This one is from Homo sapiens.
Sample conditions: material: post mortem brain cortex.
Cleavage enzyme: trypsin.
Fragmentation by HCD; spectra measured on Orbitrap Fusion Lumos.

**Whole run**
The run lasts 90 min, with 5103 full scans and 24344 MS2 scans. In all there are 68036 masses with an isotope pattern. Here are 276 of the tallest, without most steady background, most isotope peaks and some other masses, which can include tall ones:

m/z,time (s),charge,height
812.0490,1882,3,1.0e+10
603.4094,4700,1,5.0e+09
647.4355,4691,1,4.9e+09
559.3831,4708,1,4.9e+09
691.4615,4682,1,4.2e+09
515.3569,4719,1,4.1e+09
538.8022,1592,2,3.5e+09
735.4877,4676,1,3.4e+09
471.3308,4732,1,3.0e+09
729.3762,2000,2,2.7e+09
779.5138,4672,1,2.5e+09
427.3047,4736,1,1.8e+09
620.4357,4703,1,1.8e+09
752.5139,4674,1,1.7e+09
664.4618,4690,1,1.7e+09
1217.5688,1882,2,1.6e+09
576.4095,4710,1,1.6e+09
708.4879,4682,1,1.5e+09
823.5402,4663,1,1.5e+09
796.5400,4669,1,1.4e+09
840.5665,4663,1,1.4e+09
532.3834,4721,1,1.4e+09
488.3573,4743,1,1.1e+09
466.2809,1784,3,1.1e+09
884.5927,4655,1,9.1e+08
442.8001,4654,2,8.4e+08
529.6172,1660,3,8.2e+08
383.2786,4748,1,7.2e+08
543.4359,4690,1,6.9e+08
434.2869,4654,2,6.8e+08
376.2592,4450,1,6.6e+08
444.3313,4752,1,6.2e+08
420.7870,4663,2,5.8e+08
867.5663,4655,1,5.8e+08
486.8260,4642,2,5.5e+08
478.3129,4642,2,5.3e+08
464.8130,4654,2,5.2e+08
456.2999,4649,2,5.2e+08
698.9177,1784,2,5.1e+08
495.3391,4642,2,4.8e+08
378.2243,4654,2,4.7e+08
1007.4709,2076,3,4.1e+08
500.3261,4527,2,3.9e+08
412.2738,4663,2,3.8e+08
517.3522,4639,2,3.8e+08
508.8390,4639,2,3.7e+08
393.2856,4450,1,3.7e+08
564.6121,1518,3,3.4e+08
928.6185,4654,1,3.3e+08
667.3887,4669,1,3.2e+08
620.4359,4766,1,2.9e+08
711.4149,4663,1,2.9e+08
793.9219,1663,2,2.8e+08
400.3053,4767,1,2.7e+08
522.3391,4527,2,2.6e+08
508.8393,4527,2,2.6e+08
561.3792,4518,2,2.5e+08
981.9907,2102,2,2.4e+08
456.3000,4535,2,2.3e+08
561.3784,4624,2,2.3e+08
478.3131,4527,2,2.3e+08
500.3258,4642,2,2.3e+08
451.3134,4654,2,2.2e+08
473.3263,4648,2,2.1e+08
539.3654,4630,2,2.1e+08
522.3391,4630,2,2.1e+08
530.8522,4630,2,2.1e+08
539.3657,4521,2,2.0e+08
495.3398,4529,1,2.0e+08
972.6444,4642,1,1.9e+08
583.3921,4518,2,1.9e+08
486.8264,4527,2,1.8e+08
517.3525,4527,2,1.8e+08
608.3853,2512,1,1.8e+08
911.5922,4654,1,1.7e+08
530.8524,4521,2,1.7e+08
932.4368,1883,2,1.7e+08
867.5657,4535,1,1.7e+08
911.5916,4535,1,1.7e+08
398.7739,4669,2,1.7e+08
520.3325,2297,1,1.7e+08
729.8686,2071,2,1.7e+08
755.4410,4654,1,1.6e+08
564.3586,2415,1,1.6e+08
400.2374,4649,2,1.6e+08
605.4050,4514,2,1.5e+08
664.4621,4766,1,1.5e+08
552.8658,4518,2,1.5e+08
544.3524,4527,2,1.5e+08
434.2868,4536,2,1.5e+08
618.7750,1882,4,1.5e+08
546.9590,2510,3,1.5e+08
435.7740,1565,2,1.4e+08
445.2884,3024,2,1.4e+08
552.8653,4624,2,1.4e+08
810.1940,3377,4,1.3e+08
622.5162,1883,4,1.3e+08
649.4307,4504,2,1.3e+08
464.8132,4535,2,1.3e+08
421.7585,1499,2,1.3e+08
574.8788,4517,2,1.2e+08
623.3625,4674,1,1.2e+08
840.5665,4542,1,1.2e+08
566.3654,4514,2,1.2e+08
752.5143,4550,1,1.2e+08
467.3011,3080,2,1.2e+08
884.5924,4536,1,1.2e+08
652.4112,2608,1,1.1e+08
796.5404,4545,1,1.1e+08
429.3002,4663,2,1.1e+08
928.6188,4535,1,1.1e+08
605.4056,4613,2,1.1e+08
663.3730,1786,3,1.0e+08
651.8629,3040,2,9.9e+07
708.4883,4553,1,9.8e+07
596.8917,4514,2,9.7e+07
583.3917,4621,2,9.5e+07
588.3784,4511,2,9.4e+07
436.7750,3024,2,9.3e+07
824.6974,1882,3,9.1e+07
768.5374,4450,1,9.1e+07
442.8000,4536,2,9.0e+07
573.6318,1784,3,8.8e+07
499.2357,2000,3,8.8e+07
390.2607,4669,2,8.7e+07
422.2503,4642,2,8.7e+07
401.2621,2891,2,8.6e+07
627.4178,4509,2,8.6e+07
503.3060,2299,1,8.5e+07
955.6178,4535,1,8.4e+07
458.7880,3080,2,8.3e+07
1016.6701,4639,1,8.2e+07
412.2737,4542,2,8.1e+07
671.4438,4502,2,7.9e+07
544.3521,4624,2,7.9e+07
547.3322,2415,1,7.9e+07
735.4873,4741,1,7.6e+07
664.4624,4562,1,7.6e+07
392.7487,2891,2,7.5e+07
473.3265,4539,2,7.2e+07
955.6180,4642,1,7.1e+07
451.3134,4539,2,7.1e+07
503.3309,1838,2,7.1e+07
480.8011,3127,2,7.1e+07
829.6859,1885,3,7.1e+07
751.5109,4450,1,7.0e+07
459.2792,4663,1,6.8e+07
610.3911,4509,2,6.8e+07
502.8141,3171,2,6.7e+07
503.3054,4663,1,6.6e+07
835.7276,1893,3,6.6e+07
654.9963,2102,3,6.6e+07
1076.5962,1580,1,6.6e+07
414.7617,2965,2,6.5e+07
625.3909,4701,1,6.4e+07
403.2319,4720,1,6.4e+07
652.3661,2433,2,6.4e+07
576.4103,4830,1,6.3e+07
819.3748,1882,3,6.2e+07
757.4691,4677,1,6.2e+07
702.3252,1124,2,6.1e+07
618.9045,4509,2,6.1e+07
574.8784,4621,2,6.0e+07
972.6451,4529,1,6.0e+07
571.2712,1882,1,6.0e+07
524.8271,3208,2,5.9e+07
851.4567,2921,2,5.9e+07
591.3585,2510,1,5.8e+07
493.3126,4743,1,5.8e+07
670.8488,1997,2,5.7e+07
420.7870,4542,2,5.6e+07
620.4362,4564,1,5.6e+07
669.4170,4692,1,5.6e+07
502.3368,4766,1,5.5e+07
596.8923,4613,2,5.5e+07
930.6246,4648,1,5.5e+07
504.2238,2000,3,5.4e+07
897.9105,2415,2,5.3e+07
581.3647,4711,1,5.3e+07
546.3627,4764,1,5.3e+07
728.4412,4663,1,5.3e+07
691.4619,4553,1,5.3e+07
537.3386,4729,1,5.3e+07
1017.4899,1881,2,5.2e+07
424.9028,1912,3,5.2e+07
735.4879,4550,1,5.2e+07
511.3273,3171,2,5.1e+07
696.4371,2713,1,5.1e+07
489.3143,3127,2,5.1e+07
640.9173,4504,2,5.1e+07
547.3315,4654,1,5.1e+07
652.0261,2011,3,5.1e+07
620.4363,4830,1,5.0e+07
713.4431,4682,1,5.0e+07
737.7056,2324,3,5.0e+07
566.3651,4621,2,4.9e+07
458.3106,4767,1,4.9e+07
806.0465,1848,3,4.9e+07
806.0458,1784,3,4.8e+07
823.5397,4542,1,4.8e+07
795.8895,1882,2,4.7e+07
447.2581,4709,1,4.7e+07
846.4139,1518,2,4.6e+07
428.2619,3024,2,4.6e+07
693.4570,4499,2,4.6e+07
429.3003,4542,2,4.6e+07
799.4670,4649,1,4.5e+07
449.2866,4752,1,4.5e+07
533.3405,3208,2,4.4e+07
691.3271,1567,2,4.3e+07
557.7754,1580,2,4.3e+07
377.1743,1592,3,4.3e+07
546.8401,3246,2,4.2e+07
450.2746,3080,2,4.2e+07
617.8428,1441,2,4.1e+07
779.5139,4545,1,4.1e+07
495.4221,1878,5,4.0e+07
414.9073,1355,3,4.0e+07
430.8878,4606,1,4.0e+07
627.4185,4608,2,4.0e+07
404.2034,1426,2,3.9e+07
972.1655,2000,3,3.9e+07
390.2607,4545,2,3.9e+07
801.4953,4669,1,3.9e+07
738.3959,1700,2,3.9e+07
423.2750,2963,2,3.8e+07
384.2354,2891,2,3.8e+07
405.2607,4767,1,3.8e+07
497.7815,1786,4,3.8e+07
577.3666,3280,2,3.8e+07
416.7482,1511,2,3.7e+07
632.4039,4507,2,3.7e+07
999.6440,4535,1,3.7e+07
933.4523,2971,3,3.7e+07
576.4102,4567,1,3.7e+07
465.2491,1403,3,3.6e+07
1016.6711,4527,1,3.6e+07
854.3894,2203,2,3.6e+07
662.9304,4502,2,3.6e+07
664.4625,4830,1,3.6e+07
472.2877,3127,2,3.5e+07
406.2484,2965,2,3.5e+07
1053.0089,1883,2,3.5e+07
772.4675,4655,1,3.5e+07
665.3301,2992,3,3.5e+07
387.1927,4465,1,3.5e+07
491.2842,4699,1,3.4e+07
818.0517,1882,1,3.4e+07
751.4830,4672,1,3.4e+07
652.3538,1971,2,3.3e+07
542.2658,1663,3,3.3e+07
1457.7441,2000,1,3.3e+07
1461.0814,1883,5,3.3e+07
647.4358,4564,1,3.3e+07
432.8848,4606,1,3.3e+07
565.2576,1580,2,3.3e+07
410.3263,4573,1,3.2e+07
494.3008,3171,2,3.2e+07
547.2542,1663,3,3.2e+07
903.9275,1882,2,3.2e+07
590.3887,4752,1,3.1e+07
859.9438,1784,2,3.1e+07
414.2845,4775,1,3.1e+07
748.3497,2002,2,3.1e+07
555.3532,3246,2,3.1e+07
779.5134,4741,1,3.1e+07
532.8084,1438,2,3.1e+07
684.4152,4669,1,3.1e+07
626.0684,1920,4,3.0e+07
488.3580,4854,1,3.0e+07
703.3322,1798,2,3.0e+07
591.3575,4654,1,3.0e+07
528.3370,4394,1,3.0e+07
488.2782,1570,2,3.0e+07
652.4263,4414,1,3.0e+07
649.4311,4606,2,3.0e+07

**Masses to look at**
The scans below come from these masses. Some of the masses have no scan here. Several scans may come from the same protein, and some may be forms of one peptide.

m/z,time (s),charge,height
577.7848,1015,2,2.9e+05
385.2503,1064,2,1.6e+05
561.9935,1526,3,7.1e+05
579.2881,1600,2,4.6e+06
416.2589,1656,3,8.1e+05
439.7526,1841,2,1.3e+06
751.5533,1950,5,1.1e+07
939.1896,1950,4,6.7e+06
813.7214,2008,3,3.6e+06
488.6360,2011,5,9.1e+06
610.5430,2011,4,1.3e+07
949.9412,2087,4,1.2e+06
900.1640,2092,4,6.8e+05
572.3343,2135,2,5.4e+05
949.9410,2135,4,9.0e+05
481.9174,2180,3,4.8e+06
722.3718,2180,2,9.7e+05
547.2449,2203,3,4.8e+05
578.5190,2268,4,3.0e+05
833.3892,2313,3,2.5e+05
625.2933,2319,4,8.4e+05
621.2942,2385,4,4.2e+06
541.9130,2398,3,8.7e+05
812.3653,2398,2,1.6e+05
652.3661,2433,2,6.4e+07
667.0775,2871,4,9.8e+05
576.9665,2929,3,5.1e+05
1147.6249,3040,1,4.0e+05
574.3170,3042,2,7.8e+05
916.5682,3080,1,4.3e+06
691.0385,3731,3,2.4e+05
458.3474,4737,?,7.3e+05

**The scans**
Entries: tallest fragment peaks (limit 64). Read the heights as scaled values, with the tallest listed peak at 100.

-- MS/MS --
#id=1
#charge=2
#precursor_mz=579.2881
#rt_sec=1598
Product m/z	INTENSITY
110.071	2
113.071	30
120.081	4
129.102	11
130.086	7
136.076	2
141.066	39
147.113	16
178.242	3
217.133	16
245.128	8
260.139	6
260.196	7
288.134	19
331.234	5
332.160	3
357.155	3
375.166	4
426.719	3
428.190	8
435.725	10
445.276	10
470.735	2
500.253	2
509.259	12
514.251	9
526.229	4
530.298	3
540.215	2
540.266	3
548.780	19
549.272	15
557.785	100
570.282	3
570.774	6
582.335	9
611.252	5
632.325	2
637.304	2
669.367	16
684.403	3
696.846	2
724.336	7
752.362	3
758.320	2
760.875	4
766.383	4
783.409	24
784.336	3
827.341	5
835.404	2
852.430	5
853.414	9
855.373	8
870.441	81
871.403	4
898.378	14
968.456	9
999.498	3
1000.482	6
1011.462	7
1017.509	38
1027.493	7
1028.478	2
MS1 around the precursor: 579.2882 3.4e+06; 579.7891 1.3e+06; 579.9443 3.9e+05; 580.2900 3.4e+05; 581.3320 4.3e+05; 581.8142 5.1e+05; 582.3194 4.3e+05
Candidate: [+43.0058]-PFSNSHNALK (30%)
Assignments: y(8) = 870.44; b(1) = 141.07; y(9) = 1017.51; a(1) = 113.07; y(7) = 783.41; b(2) = 288.13; y(6) = 669.37; y(1) = 147.11; b(8) = 898.38; y(9)^2 = 509.26; y(1)-H2O = 129.10; y(4) = 445.28; y(8)^2 = 435.73; y(8)-NH3 = 853.41; y(5) = 582.34; y(1)-NH3 = 130.09; y(2) = 260.20; b(9) = 1011.46; precursor-NH3^2 = 570.77; a(2) = 260.14; y(9)-NH3 = 1000.48; b(7) = 827.34; y(8)-H2O = 852.43; y(3) = 331.23; b(3) = 375.17; immonium F = 120.08; y(7)-NH3 = 766.38; y(9)-H2O = 999.50; b(6)^2 = 357.16; precursor-H2O^2 = 570.28; y(8)-H2O^2 = 426.72; immonium H = 110.07; y(9)-H2O^2 = 500.25

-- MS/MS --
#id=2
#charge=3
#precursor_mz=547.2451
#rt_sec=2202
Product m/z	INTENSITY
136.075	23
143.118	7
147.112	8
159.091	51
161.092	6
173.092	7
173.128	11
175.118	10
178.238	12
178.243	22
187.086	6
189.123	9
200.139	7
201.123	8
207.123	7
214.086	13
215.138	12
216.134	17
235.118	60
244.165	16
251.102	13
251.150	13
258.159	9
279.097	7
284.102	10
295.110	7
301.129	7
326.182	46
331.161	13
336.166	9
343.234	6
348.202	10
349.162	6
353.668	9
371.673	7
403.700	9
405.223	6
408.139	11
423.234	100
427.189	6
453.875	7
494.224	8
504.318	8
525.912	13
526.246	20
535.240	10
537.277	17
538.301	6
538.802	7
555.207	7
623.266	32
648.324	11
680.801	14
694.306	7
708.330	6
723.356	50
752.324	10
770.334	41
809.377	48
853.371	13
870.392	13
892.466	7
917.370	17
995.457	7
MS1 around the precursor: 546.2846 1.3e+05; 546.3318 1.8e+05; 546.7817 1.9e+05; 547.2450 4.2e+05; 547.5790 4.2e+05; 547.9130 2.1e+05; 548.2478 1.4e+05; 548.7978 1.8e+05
Candidate: SKDYEFM[+15.9949]WNPHLG (99%)
Assignments: y(4) = 423.23; int(PH) = 235.12; immonium W = 159.09; y(6) = 723.36; y(3) = 326.18; b(6) = 770.33; b(5) = 623.27; immonium Y = 136.08; precursor-CH4SO^3 M+1 = 526.25; b(7) = 917.37; b(2) = 216.13; y(5) = 537.28; y(7)-NH3 = 853.37; int(DY-CO) = 251.10; precursor-CH4SO^3 = 525.91; int(HL) = 251.15; y(7) = 870.39; b(3) = 331.16; int(DYE) = 408.14; int(PHL) = 348.20; b(6)-H2O = 752.32; int(WNPH) = 535.24; y(2) = 189.12; y(6)-NH3^2 = 353.67; b(4) = 494.22; int(WN) = 301.13; int(DY) = 279.10; int(PH-CO) = 207.12; int(FM[+15.9949]) = 295.11; int(DYEF) = 555.21; int(NPH) = 349.16; y(4)-H2O = 405.22; y(7)-NH3^2 = 427.19

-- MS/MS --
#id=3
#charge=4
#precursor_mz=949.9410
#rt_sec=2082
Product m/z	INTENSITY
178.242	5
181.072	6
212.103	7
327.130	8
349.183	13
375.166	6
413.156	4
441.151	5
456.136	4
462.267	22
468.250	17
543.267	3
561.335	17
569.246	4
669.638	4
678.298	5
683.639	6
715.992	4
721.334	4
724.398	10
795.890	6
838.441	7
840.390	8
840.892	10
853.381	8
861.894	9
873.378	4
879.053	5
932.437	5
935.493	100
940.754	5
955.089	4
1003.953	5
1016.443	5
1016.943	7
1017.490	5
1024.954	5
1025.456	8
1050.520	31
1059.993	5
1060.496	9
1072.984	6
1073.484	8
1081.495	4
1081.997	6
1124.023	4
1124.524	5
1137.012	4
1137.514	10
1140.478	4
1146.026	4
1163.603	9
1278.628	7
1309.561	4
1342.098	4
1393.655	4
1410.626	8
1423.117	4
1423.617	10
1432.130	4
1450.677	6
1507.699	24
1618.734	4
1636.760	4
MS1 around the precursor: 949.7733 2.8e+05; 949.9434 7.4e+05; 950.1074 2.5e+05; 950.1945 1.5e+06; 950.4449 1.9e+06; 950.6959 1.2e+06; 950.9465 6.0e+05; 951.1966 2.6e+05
Candidate: [+43.0058]-HGGYKPSDEHKTDLNPDNLQGGDDLDPNYVLSSR (35%)
Assignments: y(8) = 935.49; y(9) = 1050.52; y(14) = 1507.70; y(4) = 462.27; y(8)^2 = 468.25; y(5) = 561.34; y(3) = 349.18; y(6) = 724.40; b(20)-NH3^2 M+1 = 1137.51; b(26)-NH3^2 M+1 = 1423.62; b(15)^2 = 861.89; y(10) = 1163.60; b(18)^2 M+1 = 1025.46; b(15)-NH3^2 = 853.38; b(19)-NH3^2 M+1 = 1073.48; int(NPD) = 327.13; y(7) = 838.44; y(11) = 1278.63; int(NP) = 212.10; b(18)-NH3^2 M+1 = 1016.94; b(19)^2 M+1 = 1082.00; b(1) = 181.07; b(18)^3 = 683.64; y(13) = 1450.68; int(PNY) = 375.17; b(19)-NH3^2 = 1072.98; b(18)-NH3^2 = 1016.44; b(18)^2 = 1024.95; b(19)^3 = 721.33; b(20)-NH3^2 = 1137.01; y(12) = 1393.66; b(19)^2 = 1081.50; b(26)-NH3^2 = 1423.12; b(5)-NH3 = 569.25

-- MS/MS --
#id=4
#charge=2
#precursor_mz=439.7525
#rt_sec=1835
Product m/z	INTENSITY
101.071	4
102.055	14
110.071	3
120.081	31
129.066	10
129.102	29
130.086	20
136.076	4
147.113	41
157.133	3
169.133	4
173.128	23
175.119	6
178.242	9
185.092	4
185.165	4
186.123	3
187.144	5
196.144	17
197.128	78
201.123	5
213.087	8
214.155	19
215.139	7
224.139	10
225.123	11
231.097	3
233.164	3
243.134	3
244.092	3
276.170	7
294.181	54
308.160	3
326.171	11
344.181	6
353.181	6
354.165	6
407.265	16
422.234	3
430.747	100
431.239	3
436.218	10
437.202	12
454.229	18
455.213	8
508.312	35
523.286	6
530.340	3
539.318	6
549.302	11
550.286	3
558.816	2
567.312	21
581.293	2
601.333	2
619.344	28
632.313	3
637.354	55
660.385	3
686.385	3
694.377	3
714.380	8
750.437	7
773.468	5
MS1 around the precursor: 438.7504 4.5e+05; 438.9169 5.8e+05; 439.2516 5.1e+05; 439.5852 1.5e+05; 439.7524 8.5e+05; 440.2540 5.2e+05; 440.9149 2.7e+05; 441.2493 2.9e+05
Candidate: QIETLFK (99%)
Assignments: precursor-H2O^2 = 430.75; int(TL-H2O) = 197.13; y(5) = 637.35; y(2) = 294.18; y(1) = 147.11; y(4) = 508.31; immonium F = 120.08; y(1)-H2O = 129.10; y(5)-H2O = 619.34; b(5)-H2O = 567.31; y(1)-NH3 = 130.09; a(2) = 214.16; b(4)-H2O = 454.23; y(3) = 407.27; immonium E = 102.06; b(2)-NH3 = 225.12; int(IET-H2O) = 326.17; b(2)-H2O = 224.14; b(6)-H2O = 714.38; int(ET-H2O) = 213.09; b(4)-NH3 = 455.21; int(TL) = 215.14; y(2)-H2O = 276.17; y(6) = 750.44; int(IET) = 344.18; b(3)-H2O = 353.18; b(3)-NH3 = 354.17; int(TL-CO) = 187.14; a(1) = 101.07; int(ET) = 231.10; precursor-NH3^2 = 431.24; int(IE) = 243.13

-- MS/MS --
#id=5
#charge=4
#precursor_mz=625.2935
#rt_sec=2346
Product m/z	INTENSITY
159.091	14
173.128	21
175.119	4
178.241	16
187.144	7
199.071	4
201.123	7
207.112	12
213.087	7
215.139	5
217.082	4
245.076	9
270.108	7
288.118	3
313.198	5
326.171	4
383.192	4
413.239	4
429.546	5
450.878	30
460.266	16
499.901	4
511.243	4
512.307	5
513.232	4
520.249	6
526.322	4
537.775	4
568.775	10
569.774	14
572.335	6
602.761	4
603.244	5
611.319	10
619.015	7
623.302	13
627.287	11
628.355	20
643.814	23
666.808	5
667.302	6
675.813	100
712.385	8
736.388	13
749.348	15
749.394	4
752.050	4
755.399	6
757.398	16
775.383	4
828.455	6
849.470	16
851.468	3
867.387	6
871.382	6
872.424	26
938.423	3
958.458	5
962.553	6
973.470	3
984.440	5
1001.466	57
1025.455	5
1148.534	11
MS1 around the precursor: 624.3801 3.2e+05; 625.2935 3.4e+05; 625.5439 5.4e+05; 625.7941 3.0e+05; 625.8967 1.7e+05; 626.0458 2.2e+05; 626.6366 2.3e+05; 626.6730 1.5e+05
Candidate: [+43.0058]-LRFPAEDEFPDLSAHNNHM[+15.9949]AK (85%)
Assignments: y(12)^2 = 675.81; b(8) = 1001.47; y(12)^3 = 450.88; b(7) = 872.42; y(12)-CH4SO^2 = 643.81; b(5) = 628.36; b(6) = 757.40; b(3) = 460.27; y(13)^2 = 749.35; y(10)^2 = 569.77; b(10)^2 = 623.30; b(9) = 1148.53; y(11)^2 = 627.29; int(ED) = 245.08; y(2)-NH3 = 201.12; int(PD) = 213.09; y(15)^2 = 871.38; y(12)-NH3^2 = 667.30; y(7) = 867.39; b(8)-NH3 = 984.44; y(12)-H2O^2 = 666.81; b(2) = 313.20; y(9) = 1025.46; y(9)^2 = 513.23; y(10)-CH4SO^2 = 537.78; y(13)^3 = 499.90; int(ED-CO) = 217.08; int(PDL) = 326.17; a(8) = 973.47; y(8) = 938.42

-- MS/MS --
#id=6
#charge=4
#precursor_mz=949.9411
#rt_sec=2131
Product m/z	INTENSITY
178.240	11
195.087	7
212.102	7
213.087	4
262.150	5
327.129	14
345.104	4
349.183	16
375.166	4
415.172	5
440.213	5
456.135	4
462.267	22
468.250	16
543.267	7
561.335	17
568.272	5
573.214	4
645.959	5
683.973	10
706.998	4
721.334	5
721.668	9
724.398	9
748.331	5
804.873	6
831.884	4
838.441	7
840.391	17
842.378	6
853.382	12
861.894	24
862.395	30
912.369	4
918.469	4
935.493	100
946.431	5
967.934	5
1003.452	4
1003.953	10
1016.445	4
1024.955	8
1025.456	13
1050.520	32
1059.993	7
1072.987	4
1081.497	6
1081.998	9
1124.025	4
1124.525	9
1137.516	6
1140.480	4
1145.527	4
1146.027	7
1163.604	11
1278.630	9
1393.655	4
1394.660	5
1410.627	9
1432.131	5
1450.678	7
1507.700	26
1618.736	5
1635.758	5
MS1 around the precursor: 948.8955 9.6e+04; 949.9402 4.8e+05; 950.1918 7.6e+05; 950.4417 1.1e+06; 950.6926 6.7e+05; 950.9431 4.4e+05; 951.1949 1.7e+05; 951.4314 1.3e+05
Candidate: HGGYKPSDEHK[+43.0058]TDLNPDNLQGGDDLDPNYVLSSR (80%)
Assignments: y(8) = 935.49; y(9) = 1050.52; b(15)^2 M+1 = 862.40; y(14) = 1507.70; b(15)^2 = 861.89; y(4) = 462.27; y(5) = 561.34; y(3) = 349.18; y(8)^2 = 468.25; int(NPD) = 327.13; b(18)^2 M+1 = 1025.46; b(15)-NH3^2 = 853.38; y(10) = 1163.60; y(6) = 724.40; b(19)^2 M+1 = 1082.00; y(11) = 1278.63; b(19)^3 M+1 = 721.67; b(18)^2 = 1024.96; b(5) = 543.27; y(13) = 1450.68; int(NP) = 212.10; b(2) = 195.09; y(7) = 838.44; b(20)^2 M+1 = 1146.03; b(19)^2 = 1081.50; b(8) = 842.38; b(14)^2 = 804.87; b(13)^2 = 748.33; b(17)^2 = 967.93; int(DLNP) = 440.21; int(PDNLQ) = 568.27; b(4) = 415.17; b(19)^3 = 721.33; y(2) = 262.15; y(12) M+1 = 1394.66; y(15) = 1635.76; int(PNY) = 375.17; b(18)-NH3^2 = 1016.45; b(19)-NH3^2 = 1072.99; int(GGDD) = 345.10; y(12) = 1393.66; int(PD) = 213.09; b(20)^2 = 1145.53; y(8)-NH3 = 918.47

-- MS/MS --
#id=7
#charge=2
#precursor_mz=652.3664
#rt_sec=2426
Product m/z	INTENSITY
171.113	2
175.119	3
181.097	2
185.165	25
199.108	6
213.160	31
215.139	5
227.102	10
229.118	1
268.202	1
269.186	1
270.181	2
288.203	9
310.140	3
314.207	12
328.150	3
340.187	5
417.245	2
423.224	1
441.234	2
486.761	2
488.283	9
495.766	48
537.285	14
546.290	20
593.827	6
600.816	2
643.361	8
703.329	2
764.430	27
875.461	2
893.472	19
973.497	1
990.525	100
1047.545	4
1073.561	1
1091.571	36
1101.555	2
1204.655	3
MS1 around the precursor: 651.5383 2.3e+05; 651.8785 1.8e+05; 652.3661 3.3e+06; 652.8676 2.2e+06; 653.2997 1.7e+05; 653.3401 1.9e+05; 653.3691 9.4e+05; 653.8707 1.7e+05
Candidate: VLTPELYAELR (99%)
Assignments: y(8) = 990.53; y(8)^2 = 495.77; y(9) = 1091.57; b(2) = 213.16; y(6) = 764.43; a(2) = 185.17; y(9)^2 = 546.29; y(7) = 893.47; y(9)-H2O^2 = 537.29; b(3) = 314.21; int(PE) = 227.10; y(4) = 488.28; y(2) = 288.20; precursor-H2O^2 = 643.36; y(10)-H2O^2 = 593.83; int(TP) = 199.11; int(PEL) = 340.19; int(LT) = 215.14; int(TPE-H2O) = 310.14; y(10) = 1204.66; int(TPE) = 328.15; y(1) = 175.12; y(3) = 417.25; y(8)-H2O^2 = 486.76; int(TP-CO) = 171.11; int(LTPE) = 441.23; y(7)-H2O = 875.46; int(TP-H2O) = 181.10; int(PELYAE) = 703.33; y(8)-NH3 = 973.50; y(9)-H2O = 1073.56

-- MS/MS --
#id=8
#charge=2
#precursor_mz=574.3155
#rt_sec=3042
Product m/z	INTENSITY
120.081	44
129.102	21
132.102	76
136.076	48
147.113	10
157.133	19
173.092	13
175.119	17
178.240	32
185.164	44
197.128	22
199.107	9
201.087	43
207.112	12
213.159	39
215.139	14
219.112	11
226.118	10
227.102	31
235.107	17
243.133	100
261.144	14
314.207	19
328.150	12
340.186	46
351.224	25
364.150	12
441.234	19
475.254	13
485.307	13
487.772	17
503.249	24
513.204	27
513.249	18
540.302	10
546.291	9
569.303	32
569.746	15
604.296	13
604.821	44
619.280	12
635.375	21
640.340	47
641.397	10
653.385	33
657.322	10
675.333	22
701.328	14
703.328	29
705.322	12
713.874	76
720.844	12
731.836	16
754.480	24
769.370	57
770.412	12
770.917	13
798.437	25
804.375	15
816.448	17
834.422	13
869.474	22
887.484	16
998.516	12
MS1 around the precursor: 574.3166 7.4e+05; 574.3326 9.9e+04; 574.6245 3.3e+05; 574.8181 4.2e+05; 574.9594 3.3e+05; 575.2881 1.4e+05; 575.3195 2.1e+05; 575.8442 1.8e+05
Compared with scan 7, the neutral mass is about 156.10 Da lighter. Recurring here: scan 7's b(2) and b(3). Moved by the same mass: scan 7's y(2) to 132.10 (y(1) here), y(3) to 261.14 (y(2) here), y(8) to 834.42 (y(7) here).
Candidate: VLTPELYAEL (99%)
Assignments: y(2)-H2O = 243.13; y(1) = 132.10; immonium Y = 136.08; int(PEL) = 340.19; a(2) = 185.16; b(2) = 213.16; b(6) = 653.39; int(PELYAE) = 703.33; b(7)-H2O = 798.44; int(PELY) = 503.25; b(8)-H2O = 869.47; b(6)-H2O = 635.38; int(LTPE) = 441.23; b(3) = 314.21; b(7) = 816.45; b(8) = 887.48; y(2) = 261.14; y(7) = 834.42; b(9)-H2O = 998.52; int(TPE) = 328.15; int(YAE) = 364.15; b(5) = 540.30

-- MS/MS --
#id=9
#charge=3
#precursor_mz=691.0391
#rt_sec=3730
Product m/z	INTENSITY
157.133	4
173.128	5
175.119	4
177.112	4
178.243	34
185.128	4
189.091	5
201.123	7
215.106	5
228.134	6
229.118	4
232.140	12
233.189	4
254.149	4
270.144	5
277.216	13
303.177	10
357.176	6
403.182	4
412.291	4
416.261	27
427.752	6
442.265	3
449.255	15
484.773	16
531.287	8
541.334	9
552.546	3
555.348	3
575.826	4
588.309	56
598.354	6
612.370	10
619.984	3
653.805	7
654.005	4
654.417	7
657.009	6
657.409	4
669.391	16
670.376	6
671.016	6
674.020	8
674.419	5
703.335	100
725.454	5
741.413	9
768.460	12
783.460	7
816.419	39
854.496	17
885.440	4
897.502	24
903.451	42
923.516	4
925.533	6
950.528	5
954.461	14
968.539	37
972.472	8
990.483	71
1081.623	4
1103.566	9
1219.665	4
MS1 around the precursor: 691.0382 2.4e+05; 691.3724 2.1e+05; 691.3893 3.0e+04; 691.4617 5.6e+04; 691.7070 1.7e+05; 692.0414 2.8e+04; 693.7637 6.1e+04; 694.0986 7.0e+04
Candidate: [+43.0058]-AIEKLAVEALSSLDGDLAGR (70%)
Assignments: y(7) = 703.34; y(10) = 990.48; y(6) = 588.31; y(9) = 903.45; y(8) = 816.42; b(9) = 968.54; y(4) = 416.26; b(8) = 897.50; b(6) = 669.39; b(9)^2 = 484.77; b(8)^2 = 449.26; b(7) = 768.46; y(2) = 232.14; y(3) = 303.18; y(11) = 1103.57; y(10)-H2O = 972.47; y(5) = 531.29; int(LS) = 201.12; b(5) = 598.35; b(3) = 357.18; b(2) = 228.13; b(9)-H2O = 950.53; int(LS-CO) = 173.13; int(LA) = 185.13; b(10) = 1081.62; y(1) = 175.12; y(9)-H2O = 885.44; int(LA-CO) = 157.13; int(VE) = 229.12; b(11)-H2O^2 = 575.83; int(KLAV) = 412.29; int(SSLD) = 403.18; int(EKLA) = 442.27

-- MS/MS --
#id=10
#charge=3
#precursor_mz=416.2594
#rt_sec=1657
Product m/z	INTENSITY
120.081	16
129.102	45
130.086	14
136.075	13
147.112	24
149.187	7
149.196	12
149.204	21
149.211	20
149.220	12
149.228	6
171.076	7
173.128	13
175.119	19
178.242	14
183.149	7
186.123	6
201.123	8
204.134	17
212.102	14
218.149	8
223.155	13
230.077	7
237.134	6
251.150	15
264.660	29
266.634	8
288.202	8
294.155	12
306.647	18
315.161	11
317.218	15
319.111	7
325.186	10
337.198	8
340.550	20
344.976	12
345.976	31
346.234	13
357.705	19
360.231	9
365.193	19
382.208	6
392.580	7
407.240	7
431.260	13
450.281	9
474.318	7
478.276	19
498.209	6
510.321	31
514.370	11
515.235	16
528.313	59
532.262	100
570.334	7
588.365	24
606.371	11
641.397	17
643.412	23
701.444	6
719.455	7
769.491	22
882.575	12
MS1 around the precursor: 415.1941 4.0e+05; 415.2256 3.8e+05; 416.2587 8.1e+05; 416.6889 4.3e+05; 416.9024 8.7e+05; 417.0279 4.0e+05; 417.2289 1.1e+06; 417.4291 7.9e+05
Candidate: AGVHIKLPNLGK (99%)
Assignments: y(5) = 528.31; y(1)-H2O = 129.10; y(9)^2 = 510.32; y(5)^2 = 264.66; y(11)^2 = 588.37; y(1) = 147.11; y(7) = 769.49; y(9)^3 = 340.55; b(4) = 365.19; b(5) = 478.28; y(6) = 641.40; y(2) = 204.13; y(3) = 317.22; y(1)-NH3 = 130.09; y(4) = 431.26; int(GVH) = 294.16; y(8) = 882.58; b(6) = 606.37; int(LPN) = 325.19; a(5) = 450.28; b(7)^2 = 360.23; a(4) = 337.20; int(GVHI) = 407.24; y(11)^3 = 392.58; b(7) = 719.46; b(7)-H2O = 701.44; y(2)-H2O = 186.12; int(PNLG) = 382.21

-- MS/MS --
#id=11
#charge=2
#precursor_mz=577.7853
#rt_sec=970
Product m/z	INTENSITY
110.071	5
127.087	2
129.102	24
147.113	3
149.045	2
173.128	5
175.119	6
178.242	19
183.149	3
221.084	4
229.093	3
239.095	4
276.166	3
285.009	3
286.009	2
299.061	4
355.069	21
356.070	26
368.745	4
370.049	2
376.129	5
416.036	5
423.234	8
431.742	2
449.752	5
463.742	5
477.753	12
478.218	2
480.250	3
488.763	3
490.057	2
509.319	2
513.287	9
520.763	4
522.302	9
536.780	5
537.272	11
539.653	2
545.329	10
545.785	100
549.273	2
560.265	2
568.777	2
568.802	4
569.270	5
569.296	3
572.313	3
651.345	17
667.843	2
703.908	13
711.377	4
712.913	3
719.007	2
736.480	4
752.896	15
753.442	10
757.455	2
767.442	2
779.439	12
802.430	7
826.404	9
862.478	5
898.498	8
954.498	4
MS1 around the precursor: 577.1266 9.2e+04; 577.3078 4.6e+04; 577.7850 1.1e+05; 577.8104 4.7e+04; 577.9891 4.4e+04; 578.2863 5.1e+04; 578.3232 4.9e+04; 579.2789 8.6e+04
Candidate: GGNM[+15.9949]KEVFTR (99%)
Assignments: precursor-CH4SO^2 = 545.79; y(5) = 651.35; y(6) = 779.44; y(4) = 522.30; y(3) = 423.23; y(1) = 175.12; precursor-NH3^2 = 569.27; y(7)^2 = 463.74; b(4) = 376.13; y(7)-CH4SO = 862.48; y(8)^2 = 520.76; b(3) = 229.09; y(8)-CH4SO^2 = 488.76; y(2) = 276.17; y(9)^2 = 549.27; y(7)-CH4SO^2 = 431.74; precursor-H2O^2 = 568.78

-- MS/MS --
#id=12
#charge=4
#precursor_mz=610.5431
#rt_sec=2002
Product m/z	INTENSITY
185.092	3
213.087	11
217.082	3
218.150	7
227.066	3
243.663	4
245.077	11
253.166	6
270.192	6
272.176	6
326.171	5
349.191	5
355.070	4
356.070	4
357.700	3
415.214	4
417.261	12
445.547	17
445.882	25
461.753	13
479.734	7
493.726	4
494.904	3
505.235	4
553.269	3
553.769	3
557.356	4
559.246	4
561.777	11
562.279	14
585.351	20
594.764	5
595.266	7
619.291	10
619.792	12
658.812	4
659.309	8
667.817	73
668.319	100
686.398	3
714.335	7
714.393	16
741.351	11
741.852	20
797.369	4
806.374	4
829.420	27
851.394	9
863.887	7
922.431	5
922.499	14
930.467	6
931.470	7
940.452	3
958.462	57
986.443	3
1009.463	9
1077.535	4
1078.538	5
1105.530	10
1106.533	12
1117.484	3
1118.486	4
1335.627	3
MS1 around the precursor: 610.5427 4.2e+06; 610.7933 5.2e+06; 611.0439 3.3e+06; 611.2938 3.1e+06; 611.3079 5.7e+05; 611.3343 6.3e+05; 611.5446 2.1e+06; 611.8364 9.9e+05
Candidate: LRFPAEDEFPDLSAHNNHMAK (99%)
Assignments: y(12)^2 M+1 = 668.32; y(12)^2 = 667.82; b(8) = 958.46; b(7) = 829.42; y(12)^3 M+1 = 445.88; b(5) = 585.35; y(12)^3 = 445.55; b(6) = 714.39; y(10)^2 M+1 = 562.28; b(9) M+1 = 1106.53; y(11)^2 M+1 = 619.79; b(3) = 417.26; int(PD) = 213.09; y(10)^2 = 561.78; int(ED) = 245.08; y(13)^2 = 741.35; y(11)^2 = 619.29; b(9) = 1105.53; y(9) = 1009.46; y(7) = 851.39; b(11)^2 = 659.31; y(2) = 218.15; y(6) = 714.34; b(8)^2 = 479.73; a(8) M+1 = 931.47; a(8) = 930.47; b(2)-NH3 = 253.17; b(2) = 270.19; int(PDL) = 326.17; y(3) = 349.19; y(8) = 922.43; a(9) M+1 = 1078.54; y(12)-H2O^2 = 658.81; a(9) = 1077.54; a(5) = 557.36; b(7)^2 = 415.21; y(9)^2 = 505.24; b(6)^2 = 357.70; int(ED-CO) = 217.08; b(9)^2 M+1 = 553.77; b(8)-H2O = 940.45; int(ED-H2O) = 227.07; a(6) = 686.40; b(9)^2 = 553.27; int(PD-CO) = 185.09

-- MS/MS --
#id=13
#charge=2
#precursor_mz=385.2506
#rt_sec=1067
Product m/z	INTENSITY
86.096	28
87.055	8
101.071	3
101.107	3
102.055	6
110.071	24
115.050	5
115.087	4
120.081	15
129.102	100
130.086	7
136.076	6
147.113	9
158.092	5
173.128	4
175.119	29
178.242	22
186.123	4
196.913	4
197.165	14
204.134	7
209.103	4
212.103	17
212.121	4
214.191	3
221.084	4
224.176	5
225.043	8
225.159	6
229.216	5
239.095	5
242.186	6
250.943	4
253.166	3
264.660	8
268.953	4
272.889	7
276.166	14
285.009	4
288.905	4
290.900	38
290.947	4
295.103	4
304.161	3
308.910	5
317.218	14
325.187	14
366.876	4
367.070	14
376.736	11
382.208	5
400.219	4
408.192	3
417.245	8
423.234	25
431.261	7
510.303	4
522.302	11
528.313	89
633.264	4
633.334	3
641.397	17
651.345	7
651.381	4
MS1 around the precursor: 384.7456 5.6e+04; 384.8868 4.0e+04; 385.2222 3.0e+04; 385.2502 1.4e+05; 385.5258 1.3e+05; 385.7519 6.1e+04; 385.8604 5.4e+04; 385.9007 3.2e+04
Compared with scan 10, the neutral mass is about 477.27 Da lighter. Shared peaks include scan 10's y(1), y(2), y(3), y(4), y(5), y(5)^2 and y(6). Moved by the same mass: that scan's b(7) to 242.19 (b(2) here).
Candidate: KLPNLGK (99%)
Assignments: y(1)-H2O = 129.10; y(5) = 528.31; immonium L/I = 86.10; y(6) = 641.40; y(3) = 317.22; int(LPN) = 325.19; precursor-NH3^2 = 376.74; y(1) = 147.11; immonium N = 87.06; y(5)^2 = 264.66; y(2) = 204.13; y(1)-NH3 = 130.09; y(4) = 431.26; b(2) = 242.19; b(2)-NH3 = 225.16; b(2)-H2O = 224.18; int(PNLG) = 382.21; y(2)-H2O = 186.12; a(2) = 214.19; a(1) = 101.11

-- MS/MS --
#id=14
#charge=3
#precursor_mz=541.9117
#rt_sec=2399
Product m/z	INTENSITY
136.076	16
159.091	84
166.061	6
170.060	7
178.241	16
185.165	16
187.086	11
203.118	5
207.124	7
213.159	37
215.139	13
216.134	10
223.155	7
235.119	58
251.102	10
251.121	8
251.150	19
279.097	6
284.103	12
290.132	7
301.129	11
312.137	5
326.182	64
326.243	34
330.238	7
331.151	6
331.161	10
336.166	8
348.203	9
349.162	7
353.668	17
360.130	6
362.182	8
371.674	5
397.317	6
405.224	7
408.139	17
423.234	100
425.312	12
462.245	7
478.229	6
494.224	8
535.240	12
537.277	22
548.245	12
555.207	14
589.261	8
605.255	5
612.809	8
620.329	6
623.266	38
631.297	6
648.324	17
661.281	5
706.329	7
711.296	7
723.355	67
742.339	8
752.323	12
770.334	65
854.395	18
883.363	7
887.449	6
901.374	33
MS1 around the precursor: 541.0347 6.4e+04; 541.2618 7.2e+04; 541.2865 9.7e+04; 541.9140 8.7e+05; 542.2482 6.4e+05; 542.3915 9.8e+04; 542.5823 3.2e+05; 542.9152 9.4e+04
Against scan 2, the neutral mass is about 16.00 Da lighter. Shared peaks include that scan's b(3), b(4), b(5), b(6), y(3), y(4), y(5) and y(6). Moved by the same mass: that scan's b(7) to 901.37, y(7) to 854.40.
Candidate: SKDYEFMWNPHLG (99%)
Assignments: y(4) = 423.23; immonium W = 159.09; y(6) = 723.36; b(6) = 770.33; y(3) = 326.18; int(PH) = 235.12; b(5) = 623.27; b(7) = 901.37; y(5) = 537.28; int(HL) = 251.15; y(7) = 854.40; y(6)-NH3^2 = 353.67; int(DYE) = 408.14; immonium Y = 136.08; int(DYEF) = 555.21; int(WNPH) = 535.24; b(6)-H2O = 752.32; int(WN) = 301.13; b(3) = 331.16; int(DY-CO) = 251.10; b(2) = 216.13; int(PHL) = 348.20; b(4) = 494.22; a(6) = 742.34; y(6)^2 = 362.18; int(NPH) = 349.16; y(4)-H2O = 405.22; int(NPHL) = 462.25; int(HL-CO) = 223.16; y(6)-NH3 = 706.33; int(PH-CO) = 207.12; b(7)-H2O = 883.36; int(DY) = 279.10; b(5)-H2O = 605.26; b(5)^2 = 312.14

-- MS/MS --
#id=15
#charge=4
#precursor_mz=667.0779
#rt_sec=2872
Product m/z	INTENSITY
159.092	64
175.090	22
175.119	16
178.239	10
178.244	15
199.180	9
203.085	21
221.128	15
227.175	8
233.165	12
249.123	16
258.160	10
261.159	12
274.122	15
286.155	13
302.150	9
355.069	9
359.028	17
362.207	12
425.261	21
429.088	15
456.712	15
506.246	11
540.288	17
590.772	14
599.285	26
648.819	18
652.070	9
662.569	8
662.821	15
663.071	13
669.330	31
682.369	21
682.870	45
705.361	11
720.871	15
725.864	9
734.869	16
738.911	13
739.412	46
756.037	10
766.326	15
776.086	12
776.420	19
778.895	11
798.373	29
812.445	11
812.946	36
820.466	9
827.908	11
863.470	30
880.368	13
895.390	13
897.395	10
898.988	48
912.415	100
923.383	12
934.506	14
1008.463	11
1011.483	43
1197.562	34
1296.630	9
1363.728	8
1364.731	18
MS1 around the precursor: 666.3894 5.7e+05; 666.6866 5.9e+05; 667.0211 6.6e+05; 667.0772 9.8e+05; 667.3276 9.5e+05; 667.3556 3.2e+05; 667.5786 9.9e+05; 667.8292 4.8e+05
Candidate: [+43.0058]-GIWHNDNKTFLVWVNEEDHLR (75%)
Assignments: y(7) = 912.42; immonium W = 159.09; y(8) = 1011.48; y(9) = 1197.56; y(5) = 669.33; y(6) = 798.37; y(9)^2 = 599.29; y(3) = 425.26; y(10)^2 = 648.82; y(4) = 540.29; b(12)^2 = 734.87; int(TF) = 249.12; y(1) = 175.12; precursor-NH3^4 = 662.82; y(7)^2 = 456.71; b(6) = 766.33; int(TF-CO) = 221.13; y(9)-NH3^2 = 590.77; b(7) = 880.37; int(VW) = 286.16; precursor-NH3^4 M+1 = 663.07; y(7)-NH3 = 895.39; int(FL) = 261.16; int(TFL) = 362.21; int(FL-CO) = 233.17; b(8) = 1008.46; y(11)^2 = 705.36; y(8)^2 = 506.25; b(13)^2 = 827.91; y(12)^2 = 778.90; y(18)^3 = 756.04; int(VW-CO) = 258.16; y(10) = 1296.63; b(12)-H2O^2 = 725.86; precursor-H2O^4 = 662.57

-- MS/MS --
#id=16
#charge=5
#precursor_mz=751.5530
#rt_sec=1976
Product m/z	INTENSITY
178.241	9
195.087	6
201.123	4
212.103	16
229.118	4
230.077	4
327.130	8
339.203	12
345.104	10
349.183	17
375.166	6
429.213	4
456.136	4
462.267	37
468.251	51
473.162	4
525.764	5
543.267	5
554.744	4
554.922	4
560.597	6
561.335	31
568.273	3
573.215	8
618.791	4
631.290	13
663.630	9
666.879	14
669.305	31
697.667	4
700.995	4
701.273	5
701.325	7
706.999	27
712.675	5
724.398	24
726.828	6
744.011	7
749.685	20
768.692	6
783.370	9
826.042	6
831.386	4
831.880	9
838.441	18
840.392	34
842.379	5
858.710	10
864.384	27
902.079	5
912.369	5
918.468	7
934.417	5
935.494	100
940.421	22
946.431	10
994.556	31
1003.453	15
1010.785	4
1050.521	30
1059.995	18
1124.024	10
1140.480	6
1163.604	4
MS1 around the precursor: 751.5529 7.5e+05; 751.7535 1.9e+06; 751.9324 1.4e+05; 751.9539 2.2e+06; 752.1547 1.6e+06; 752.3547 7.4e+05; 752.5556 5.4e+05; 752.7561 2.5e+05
Candidate: HGGYKPSDEHKTDLNPDNLQGGDDLDPNYVLSSR (99%)
Assignments: y(8) = 935.49; y(8)^2 = 468.25; y(4) = 462.27; b(15)^2 = 840.39; y(5) = 561.34; y(9) = 1050.52; b(19)^3 = 707.00; b(24)^3 = 864.38; y(6) = 724.40; b(26)^3 = 940.42; b(20)^3 = 749.69; y(7) = 838.44; b(19)^2 = 1060.00; y(3) = 349.18; int(NP) = 212.10; b(18)^2 = 1003.45; b(17)^3 = 631.29; b(17)^2 = 946.43; int(GGDD) = 345.10; b(20)^2 = 1124.02; b(14)^2 = 783.37; b(15)-NH3^2 = 831.88; int(NPD) = 327.13; y(8)-NH3 = 918.47; b(21)^3 = 768.69; int(PNY) = 375.17; b(15)^3 = 560.60; b(2) = 195.09; b(13)^2 = 726.83; b(23)^3 = 826.04; b(8) = 842.38; b(5) = 543.27; y(9)^2 = 525.76; b(25)^3 = 902.08; int(DN) = 230.08; b(11)^2 = 618.79; y(10) = 1163.60; b(10)^2 = 554.74; b(28)^3 = 1010.79; b(15)-H2O^2 = 831.39; int(LS) = 201.12; int(DL) = 229.12; int(PDNLQ) = 568.27

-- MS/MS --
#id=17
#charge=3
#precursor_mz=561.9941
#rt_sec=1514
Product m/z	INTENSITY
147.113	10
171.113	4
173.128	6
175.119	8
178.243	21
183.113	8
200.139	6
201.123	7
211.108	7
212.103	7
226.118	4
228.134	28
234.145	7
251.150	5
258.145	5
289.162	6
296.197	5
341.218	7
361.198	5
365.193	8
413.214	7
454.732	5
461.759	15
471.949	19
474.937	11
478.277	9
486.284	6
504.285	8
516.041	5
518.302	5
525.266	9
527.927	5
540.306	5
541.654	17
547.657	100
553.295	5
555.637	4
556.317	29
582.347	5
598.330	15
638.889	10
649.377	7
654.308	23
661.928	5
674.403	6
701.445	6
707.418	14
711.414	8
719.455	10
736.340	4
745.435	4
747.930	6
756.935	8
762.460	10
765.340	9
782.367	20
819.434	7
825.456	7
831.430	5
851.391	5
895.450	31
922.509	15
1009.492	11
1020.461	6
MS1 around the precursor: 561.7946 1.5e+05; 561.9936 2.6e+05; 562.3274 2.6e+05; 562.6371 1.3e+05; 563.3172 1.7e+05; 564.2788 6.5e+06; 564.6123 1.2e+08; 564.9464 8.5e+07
Candidate: [+43.0058]-AGVHIKLPNLGKHEK (75%); else AGVHIK[+43.0058]LPNLGKHEK (10%)
Localization is not certain.
Assignments for the first candidate: precursor-NH3^3 = 556.32; y(12)^3 = 471.95; y(8) = 922.51; y(8)^2 = 461.76; y(5) = 598.33; y(12)^2 = 707.42; b(7) = 762.46; y(11)^2 = 638.89; y(1) = 147.11; b(9)-H2O^2 = 478.28; y(6) = 711.41; y(3) = 413.21; b(6) = 649.38; y(7) = 825.46; y(10)^2 = 582.35; y(2)-H2O = 258.15; y(9)^2 = 518.30; b(7)-NH3 = 745.44

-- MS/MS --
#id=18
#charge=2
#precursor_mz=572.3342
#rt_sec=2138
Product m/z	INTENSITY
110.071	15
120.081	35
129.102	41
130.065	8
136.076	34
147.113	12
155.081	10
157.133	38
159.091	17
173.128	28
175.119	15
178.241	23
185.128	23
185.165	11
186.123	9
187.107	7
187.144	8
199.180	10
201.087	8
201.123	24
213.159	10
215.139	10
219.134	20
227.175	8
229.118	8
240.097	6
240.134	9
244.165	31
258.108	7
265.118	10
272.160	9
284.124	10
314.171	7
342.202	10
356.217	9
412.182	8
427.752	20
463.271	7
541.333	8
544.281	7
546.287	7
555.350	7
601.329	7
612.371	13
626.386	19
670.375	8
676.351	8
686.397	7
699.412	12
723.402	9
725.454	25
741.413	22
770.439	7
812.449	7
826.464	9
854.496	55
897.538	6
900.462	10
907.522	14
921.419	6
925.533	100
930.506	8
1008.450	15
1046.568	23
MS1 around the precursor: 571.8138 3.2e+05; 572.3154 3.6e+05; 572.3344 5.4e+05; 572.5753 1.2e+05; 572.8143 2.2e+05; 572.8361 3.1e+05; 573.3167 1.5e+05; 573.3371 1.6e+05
Candidate: AIEKLAVEALS (99%)
Assignments: b(9) = 925.53; b(8) = 854.50; a(2) = 157.13; b(7) = 725.45; y(2)-H2O = 201.12; b(2) = 185.13; b(8)^2 = 427.75; y(2) = 219.13; b(6) = 626.39; b(9)-H2O = 907.52; y(3)-H2O = 272.16; b(9)^2 = 463.27; b(5) = 555.35; b(3) = 314.17; a(9) = 897.54

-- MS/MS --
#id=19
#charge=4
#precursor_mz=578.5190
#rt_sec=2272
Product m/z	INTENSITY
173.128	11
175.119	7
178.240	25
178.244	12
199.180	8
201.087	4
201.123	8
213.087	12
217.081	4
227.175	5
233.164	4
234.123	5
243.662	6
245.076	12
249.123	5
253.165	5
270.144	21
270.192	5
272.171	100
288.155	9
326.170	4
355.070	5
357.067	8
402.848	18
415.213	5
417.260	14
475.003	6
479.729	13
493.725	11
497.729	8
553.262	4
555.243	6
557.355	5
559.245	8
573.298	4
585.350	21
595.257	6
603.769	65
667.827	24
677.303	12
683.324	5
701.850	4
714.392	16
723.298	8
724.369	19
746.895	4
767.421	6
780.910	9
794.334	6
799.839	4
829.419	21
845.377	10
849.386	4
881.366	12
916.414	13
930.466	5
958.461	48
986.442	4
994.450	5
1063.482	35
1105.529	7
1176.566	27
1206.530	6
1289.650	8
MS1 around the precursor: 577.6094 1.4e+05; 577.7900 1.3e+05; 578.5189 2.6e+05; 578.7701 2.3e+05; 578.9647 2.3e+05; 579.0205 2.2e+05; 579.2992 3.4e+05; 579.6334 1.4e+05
Against scan 12, this peptide measures about 128.10 Da lighter. Recurring here: that scan's b(3), b(5), b(6), b(7), b(7)^2, b(8), b(8)^2 and b(9). Shifted by that mass, divided by the ion's charge: that scan's y(7) to 723.30 (y(6) here), y(8) to 794.33 (y(7) here), y(9) to 881.37 (y(8) here), y(10)^2 to 497.73 (y(9)^2 here), y(11)^2 to 555.24 (y(10)^2 here).
Candidate: LRFPAEDEFPDLSAHNNHMA (99%)
Assignments: y(11)^2 = 603.77; b(8) = 958.46; b(7) = 829.42; b(5) = 585.35; y(11)^3 = 402.85; b(6) = 714.39; b(3) = 417.26; b(8)^2 = 479.73; y(12)^2 = 677.30; y(8) = 881.37; y(9)^2 = 497.73; y(6) = 723.30; b(9) = 1105.53; y(11) = 1206.53; y(10)^2 = 555.24; y(7) = 794.33; y(11)-NH3^2 = 595.26; a(5) = 557.36; b(2)-NH3 = 253.17; a(8) = 930.47; b(2) = 270.19; b(7)^2 = 415.21; y(9) = 994.45; int(PDL) = 326.17

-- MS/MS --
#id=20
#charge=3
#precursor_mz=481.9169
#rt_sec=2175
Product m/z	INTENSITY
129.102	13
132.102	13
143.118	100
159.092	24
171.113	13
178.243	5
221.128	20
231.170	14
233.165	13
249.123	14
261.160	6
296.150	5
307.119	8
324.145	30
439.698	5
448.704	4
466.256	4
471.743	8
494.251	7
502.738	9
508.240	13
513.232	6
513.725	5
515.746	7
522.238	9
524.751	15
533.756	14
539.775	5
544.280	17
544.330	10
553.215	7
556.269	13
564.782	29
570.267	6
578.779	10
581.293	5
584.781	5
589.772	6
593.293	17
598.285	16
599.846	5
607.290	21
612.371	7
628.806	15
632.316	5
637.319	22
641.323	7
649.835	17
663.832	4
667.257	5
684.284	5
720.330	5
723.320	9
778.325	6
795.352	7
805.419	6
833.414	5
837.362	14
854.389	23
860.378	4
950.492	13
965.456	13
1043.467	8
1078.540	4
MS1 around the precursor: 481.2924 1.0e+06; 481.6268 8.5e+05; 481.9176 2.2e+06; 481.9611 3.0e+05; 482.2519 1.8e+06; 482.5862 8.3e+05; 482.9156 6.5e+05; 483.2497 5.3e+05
Candidate: GIWHNDNKTFLV (99%)
Assignments: a(2) = 143.12; int(WH) = 324.15; immonium W = 159.09; y(10)^2 = 637.32; b(10)^2 = 607.29; int(TF-CO) = 221.13; y(9)^2 = 544.28; b(10)-H2O^2 = 598.29; b(9)-H2O^2 = 524.75; y(10)-NH3^2 = 628.81; b(7) = 837.36; int(TF) = 249.12; y(2) = 231.17; b(9)^2 = 533.76; b(8) = 965.46; int(FL-CO) = 233.17; b(2) = 171.11; y(8) = 950.49; b(6) = 723.32; b(4) = 494.25; int(WHND) = 553.22; int(FL) = 261.16; int(WH-CO) = 296.15; a(4) = 466.26; b(11)^2 = 663.83

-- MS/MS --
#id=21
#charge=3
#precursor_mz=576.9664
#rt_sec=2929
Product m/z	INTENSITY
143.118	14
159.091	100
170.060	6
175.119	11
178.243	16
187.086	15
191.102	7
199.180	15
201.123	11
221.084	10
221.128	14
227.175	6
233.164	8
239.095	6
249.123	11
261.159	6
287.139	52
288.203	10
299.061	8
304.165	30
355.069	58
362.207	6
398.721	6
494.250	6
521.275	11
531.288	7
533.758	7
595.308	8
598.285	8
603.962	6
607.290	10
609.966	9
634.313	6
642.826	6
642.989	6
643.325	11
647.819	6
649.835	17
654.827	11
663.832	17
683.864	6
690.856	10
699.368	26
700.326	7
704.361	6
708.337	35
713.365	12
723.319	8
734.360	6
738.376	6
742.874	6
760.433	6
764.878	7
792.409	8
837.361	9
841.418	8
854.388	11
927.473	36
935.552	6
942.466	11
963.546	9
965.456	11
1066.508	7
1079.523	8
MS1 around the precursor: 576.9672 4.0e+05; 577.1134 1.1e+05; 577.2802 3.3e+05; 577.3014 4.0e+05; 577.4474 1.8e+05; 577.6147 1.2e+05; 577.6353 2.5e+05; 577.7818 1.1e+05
Relative to scan 20, the neutral mass is about 285.15 Da heavier. Recurring here: scan 20's b(4), b(6), b(7), b(8), b(9)^2, b(10)^2 and b(11)^2.
Candidate: GIWHNDNKTFLVWV (99%)
Assignments: immonium W = 159.09; y(2) = 304.17; b(11)^2 = 663.83; a(2) = 143.12; b(12)^2 = 713.37; b(8) = 965.46; b(11)-H2O^2 = 654.83; b(10)^2 = 607.29; b(7) = 837.36; b(10)-H2O^2 = 598.29; b(6) = 723.32; b(9)^2 = 533.76; b(9) = 1066.51; b(12)-H2O^2 = 704.36; int(TFL) = 362.21; b(4) = 494.25

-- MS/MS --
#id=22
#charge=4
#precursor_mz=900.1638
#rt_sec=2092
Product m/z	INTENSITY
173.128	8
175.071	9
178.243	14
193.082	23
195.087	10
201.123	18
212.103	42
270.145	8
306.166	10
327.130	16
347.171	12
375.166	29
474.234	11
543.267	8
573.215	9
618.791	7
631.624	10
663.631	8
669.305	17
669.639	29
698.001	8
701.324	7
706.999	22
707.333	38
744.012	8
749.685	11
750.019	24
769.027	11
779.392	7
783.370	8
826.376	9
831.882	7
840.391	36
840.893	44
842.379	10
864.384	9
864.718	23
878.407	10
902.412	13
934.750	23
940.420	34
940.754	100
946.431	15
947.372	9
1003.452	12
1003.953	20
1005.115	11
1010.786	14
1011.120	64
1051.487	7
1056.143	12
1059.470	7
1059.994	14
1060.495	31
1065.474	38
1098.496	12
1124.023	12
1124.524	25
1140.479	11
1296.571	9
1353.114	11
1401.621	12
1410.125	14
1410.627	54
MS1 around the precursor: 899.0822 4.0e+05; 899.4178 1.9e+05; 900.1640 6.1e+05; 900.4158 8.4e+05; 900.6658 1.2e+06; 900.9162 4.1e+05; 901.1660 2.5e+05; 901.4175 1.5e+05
Against scan 16, the neutral mass is about 156.10 Da lighter. Shared peaks include scan 16's b(18)^2, b(19)^2, b(19)^3, b(20)^2, b(20)^3, b(24)^3, b(26)^3 and b(28)^3. Moved by the same mass: that scan's y(3) to 193.08 (y(2) here), y(4) to 306.17 (y(3) here), y(8) to 779.39 (y(7) here).
Candidate: HGGYKPSDEHKTDLNPDNLQGGDDLDPNYVLSS (99%)
Assignments: b(26)^3 M+1 = 940.75; b(15)^2 M+1 = 840.89; b(19)^3 M+1 = 707.33; b(15)^2 = 840.39; b(26)^3 = 940.42; b(19)^2 M+1 = 1060.50; int(PNY) = 375.17; b(20)^2 M+1 = 1124.52; b(20)^3 M+1 = 750.02; y(2) = 193.08; b(24)^3 M+1 = 864.72; b(19)^3 = 707.00; b(18)^2 M+1 = 1003.95; int(NPD) = 327.13; b(17)^2 = 946.43; b(19)^2 = 1059.99; b(26)^2 = 1410.13; b(28)^3 = 1010.79; b(26)-NH3^2 = 1401.62; b(18)^2 = 1003.45; b(20)^2 = 1124.02; int(PNYV) = 474.23; b(20)^3 = 749.69; b(2) = 195.09; y(3) = 306.17; b(8) = 842.38; b(24)^3 = 864.38; y(2)-H2O = 175.07; b(14)^2 = 783.37; b(5) = 543.27; b(15)-NH3^2 = 831.88; b(19)-NH3^2 = 1051.49; y(7) = 779.39; b(11)^2 = 618.79

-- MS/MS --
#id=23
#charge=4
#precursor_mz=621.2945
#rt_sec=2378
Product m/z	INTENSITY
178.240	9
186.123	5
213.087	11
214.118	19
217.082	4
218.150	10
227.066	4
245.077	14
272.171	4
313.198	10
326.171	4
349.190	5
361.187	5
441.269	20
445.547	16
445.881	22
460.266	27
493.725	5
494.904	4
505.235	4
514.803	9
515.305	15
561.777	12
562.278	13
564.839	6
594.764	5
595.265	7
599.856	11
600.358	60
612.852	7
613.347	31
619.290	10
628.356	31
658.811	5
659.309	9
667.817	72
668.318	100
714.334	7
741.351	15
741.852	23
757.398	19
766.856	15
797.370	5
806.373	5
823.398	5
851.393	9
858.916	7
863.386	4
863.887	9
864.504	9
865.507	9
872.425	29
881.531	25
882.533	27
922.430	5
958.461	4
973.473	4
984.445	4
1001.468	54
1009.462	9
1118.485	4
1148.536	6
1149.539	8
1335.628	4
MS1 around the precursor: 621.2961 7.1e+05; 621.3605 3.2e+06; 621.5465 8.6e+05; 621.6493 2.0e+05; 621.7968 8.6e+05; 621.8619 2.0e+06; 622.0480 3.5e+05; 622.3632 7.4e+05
Against scan 5, the neutral mass is about 16.00 Da lighter. Recurring here: scan 5's b(2), b(3), b(5), b(6), b(7), b(8) and b(9). Moved by the same mass, divided by the ion's charge: scan 5's y(7) to 851.39, y(8) to 922.43, y(9) to 1009.46, y(9)^2 to 505.24, y(10)^2 to 561.78.
Candidate: [+43.0058]-LRFPAEDEFPDLSAHNNHMAK (75%)
Assignments: y(12)^2 M+1 = 668.32; y(12)^2 = 667.82; a(5) = 600.36; b(8) = 1001.47; b(5) = 628.36; b(7) = 872.43; b(3) = 460.27; y(13)^2 M+1 = 741.85; y(12)^3 M+1 = 445.88; b(6) = 757.40; y(12)^3 = 445.55; y(13)^2 = 741.35; int(ED) = 245.08; y(10)^2 M+1 = 562.28; y(10)^2 = 561.78; int(PD) = 213.09; b(2) = 313.20; y(2) = 218.15; y(11)^2 = 619.29; y(9) = 1009.46; y(7) = 851.39; y(12)-NH3^2 = 659.31; b(9) M+1 = 1149.54; y(6) = 714.33; b(9) = 1148.54; y(3) = 349.19; y(8) = 922.43; y(12)-H2O^2 = 658.81; a(8) = 973.47; int(ED-H2O) = 227.07; int(PDL) = 326.17; b(8)-NH3 = 984.45; y(9)^2 = 505.24; y(15)^2 = 863.39; int(ED-CO) = 217.08

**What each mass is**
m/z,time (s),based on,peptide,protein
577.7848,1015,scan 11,GGNM[+15.9949]KEVFTR,CKB
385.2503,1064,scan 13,KLPNLGK,CKB
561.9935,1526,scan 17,[+43.0058]-AGVHIKLPNLGKHEK (site uncertain),CKB
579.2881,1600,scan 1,[+43.0058]-PFSNSHNALK (only a guess),"CKB, if the peptide is right"
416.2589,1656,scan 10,AGVHIKLPNLGK,CKB
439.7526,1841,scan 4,QIETLFK,CKB
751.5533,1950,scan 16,HGGYKPSDEHKTDLNPDNLQGGDDLDPNYVLSSR,CKB
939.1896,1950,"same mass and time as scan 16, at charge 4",HGGYKPSDEHKTDLNPDNLQGGDDLDPNYVLSSR,CKB
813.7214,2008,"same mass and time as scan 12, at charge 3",LRFPAEDEFPDLSAHNNHMAK,CKB
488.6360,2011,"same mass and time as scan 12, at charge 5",LRFPAEDEFPDLSAHNNHMAK,CKB
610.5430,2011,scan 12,LRFPAEDEFPDLSAHNNHMAK,CKB
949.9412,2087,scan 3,[+43.0058]-HGGYKPSDEHKTDLNPDNLQGGDDLDPNYVLSSR (only a guess),"CKB, if the peptide is right"
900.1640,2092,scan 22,HGGYKPSDEHKTDLNPDNLQGGDDLDPNYVLSS,CKB
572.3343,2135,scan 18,AIEKLAVEALS,CKB
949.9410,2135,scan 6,HGGYKPSDEHK[+43.0058]TDLNPDNLQGGDDLDPNYVLSSR (uncertain),"CKB, if the peptide is right"
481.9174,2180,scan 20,GIWHNDNKTFLV,CKB
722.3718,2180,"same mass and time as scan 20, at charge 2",GIWHNDNKTFLV,CKB
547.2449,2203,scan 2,SKDYEFM[+15.9949]WNPHLG,CKB
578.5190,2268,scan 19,LRFPAEDEFPDLSAHNNHMA,CKB
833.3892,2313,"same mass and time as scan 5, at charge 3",[+43.0058]-LRFPAEDEFPDLSAHNNHM[+15.9949]AK,CKB
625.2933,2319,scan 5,[+43.0058]-LRFPAEDEFPDLSAHNNHM[+15.9949]AK,CKB
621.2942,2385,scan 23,[+43.0058]-LRFPAEDEFPDLSAHNNHMAK (uncertain),"CKB, if the peptide is right"
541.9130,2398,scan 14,SKDYEFMWNPHLG,CKB
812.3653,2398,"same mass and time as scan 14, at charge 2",SKDYEFMWNPHLG,CKB
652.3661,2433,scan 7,VLTPELYAELR,CKB
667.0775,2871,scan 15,[+43.0058]-GIWHNDNKTFLVWVNEEDHLR (uncertain),"CKB, if the peptide is right"
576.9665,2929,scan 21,GIWHNDNKTFLVWV,CKB
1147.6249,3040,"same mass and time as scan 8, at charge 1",VLTPELYAEL,CKB
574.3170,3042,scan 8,VLTPELYAEL,CKB
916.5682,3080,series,"likely an ethoxylated polymer, one of a series with steps of C2H4O",-
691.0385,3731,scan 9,[+43.0058]-AIEKLAVEALSSLDGDLAGR (uncertain),"CKB, if the peptide is right"
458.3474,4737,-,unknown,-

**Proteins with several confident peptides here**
- Scans 2, 4, 5, 7, 8, 10, 11, 12, 13, 14, 16, 17, 18, 19, 20, 21 and 22: 15 peptides of Creatine kinase B-type (CKB, P12277). These scans cover residues 12-43, 97-130, 153-163, 216-229, 243-252, 259-278 and 293-307 of its 381 residues. Scans 1, 3, 6, 9, 15 and 23 may belong here too.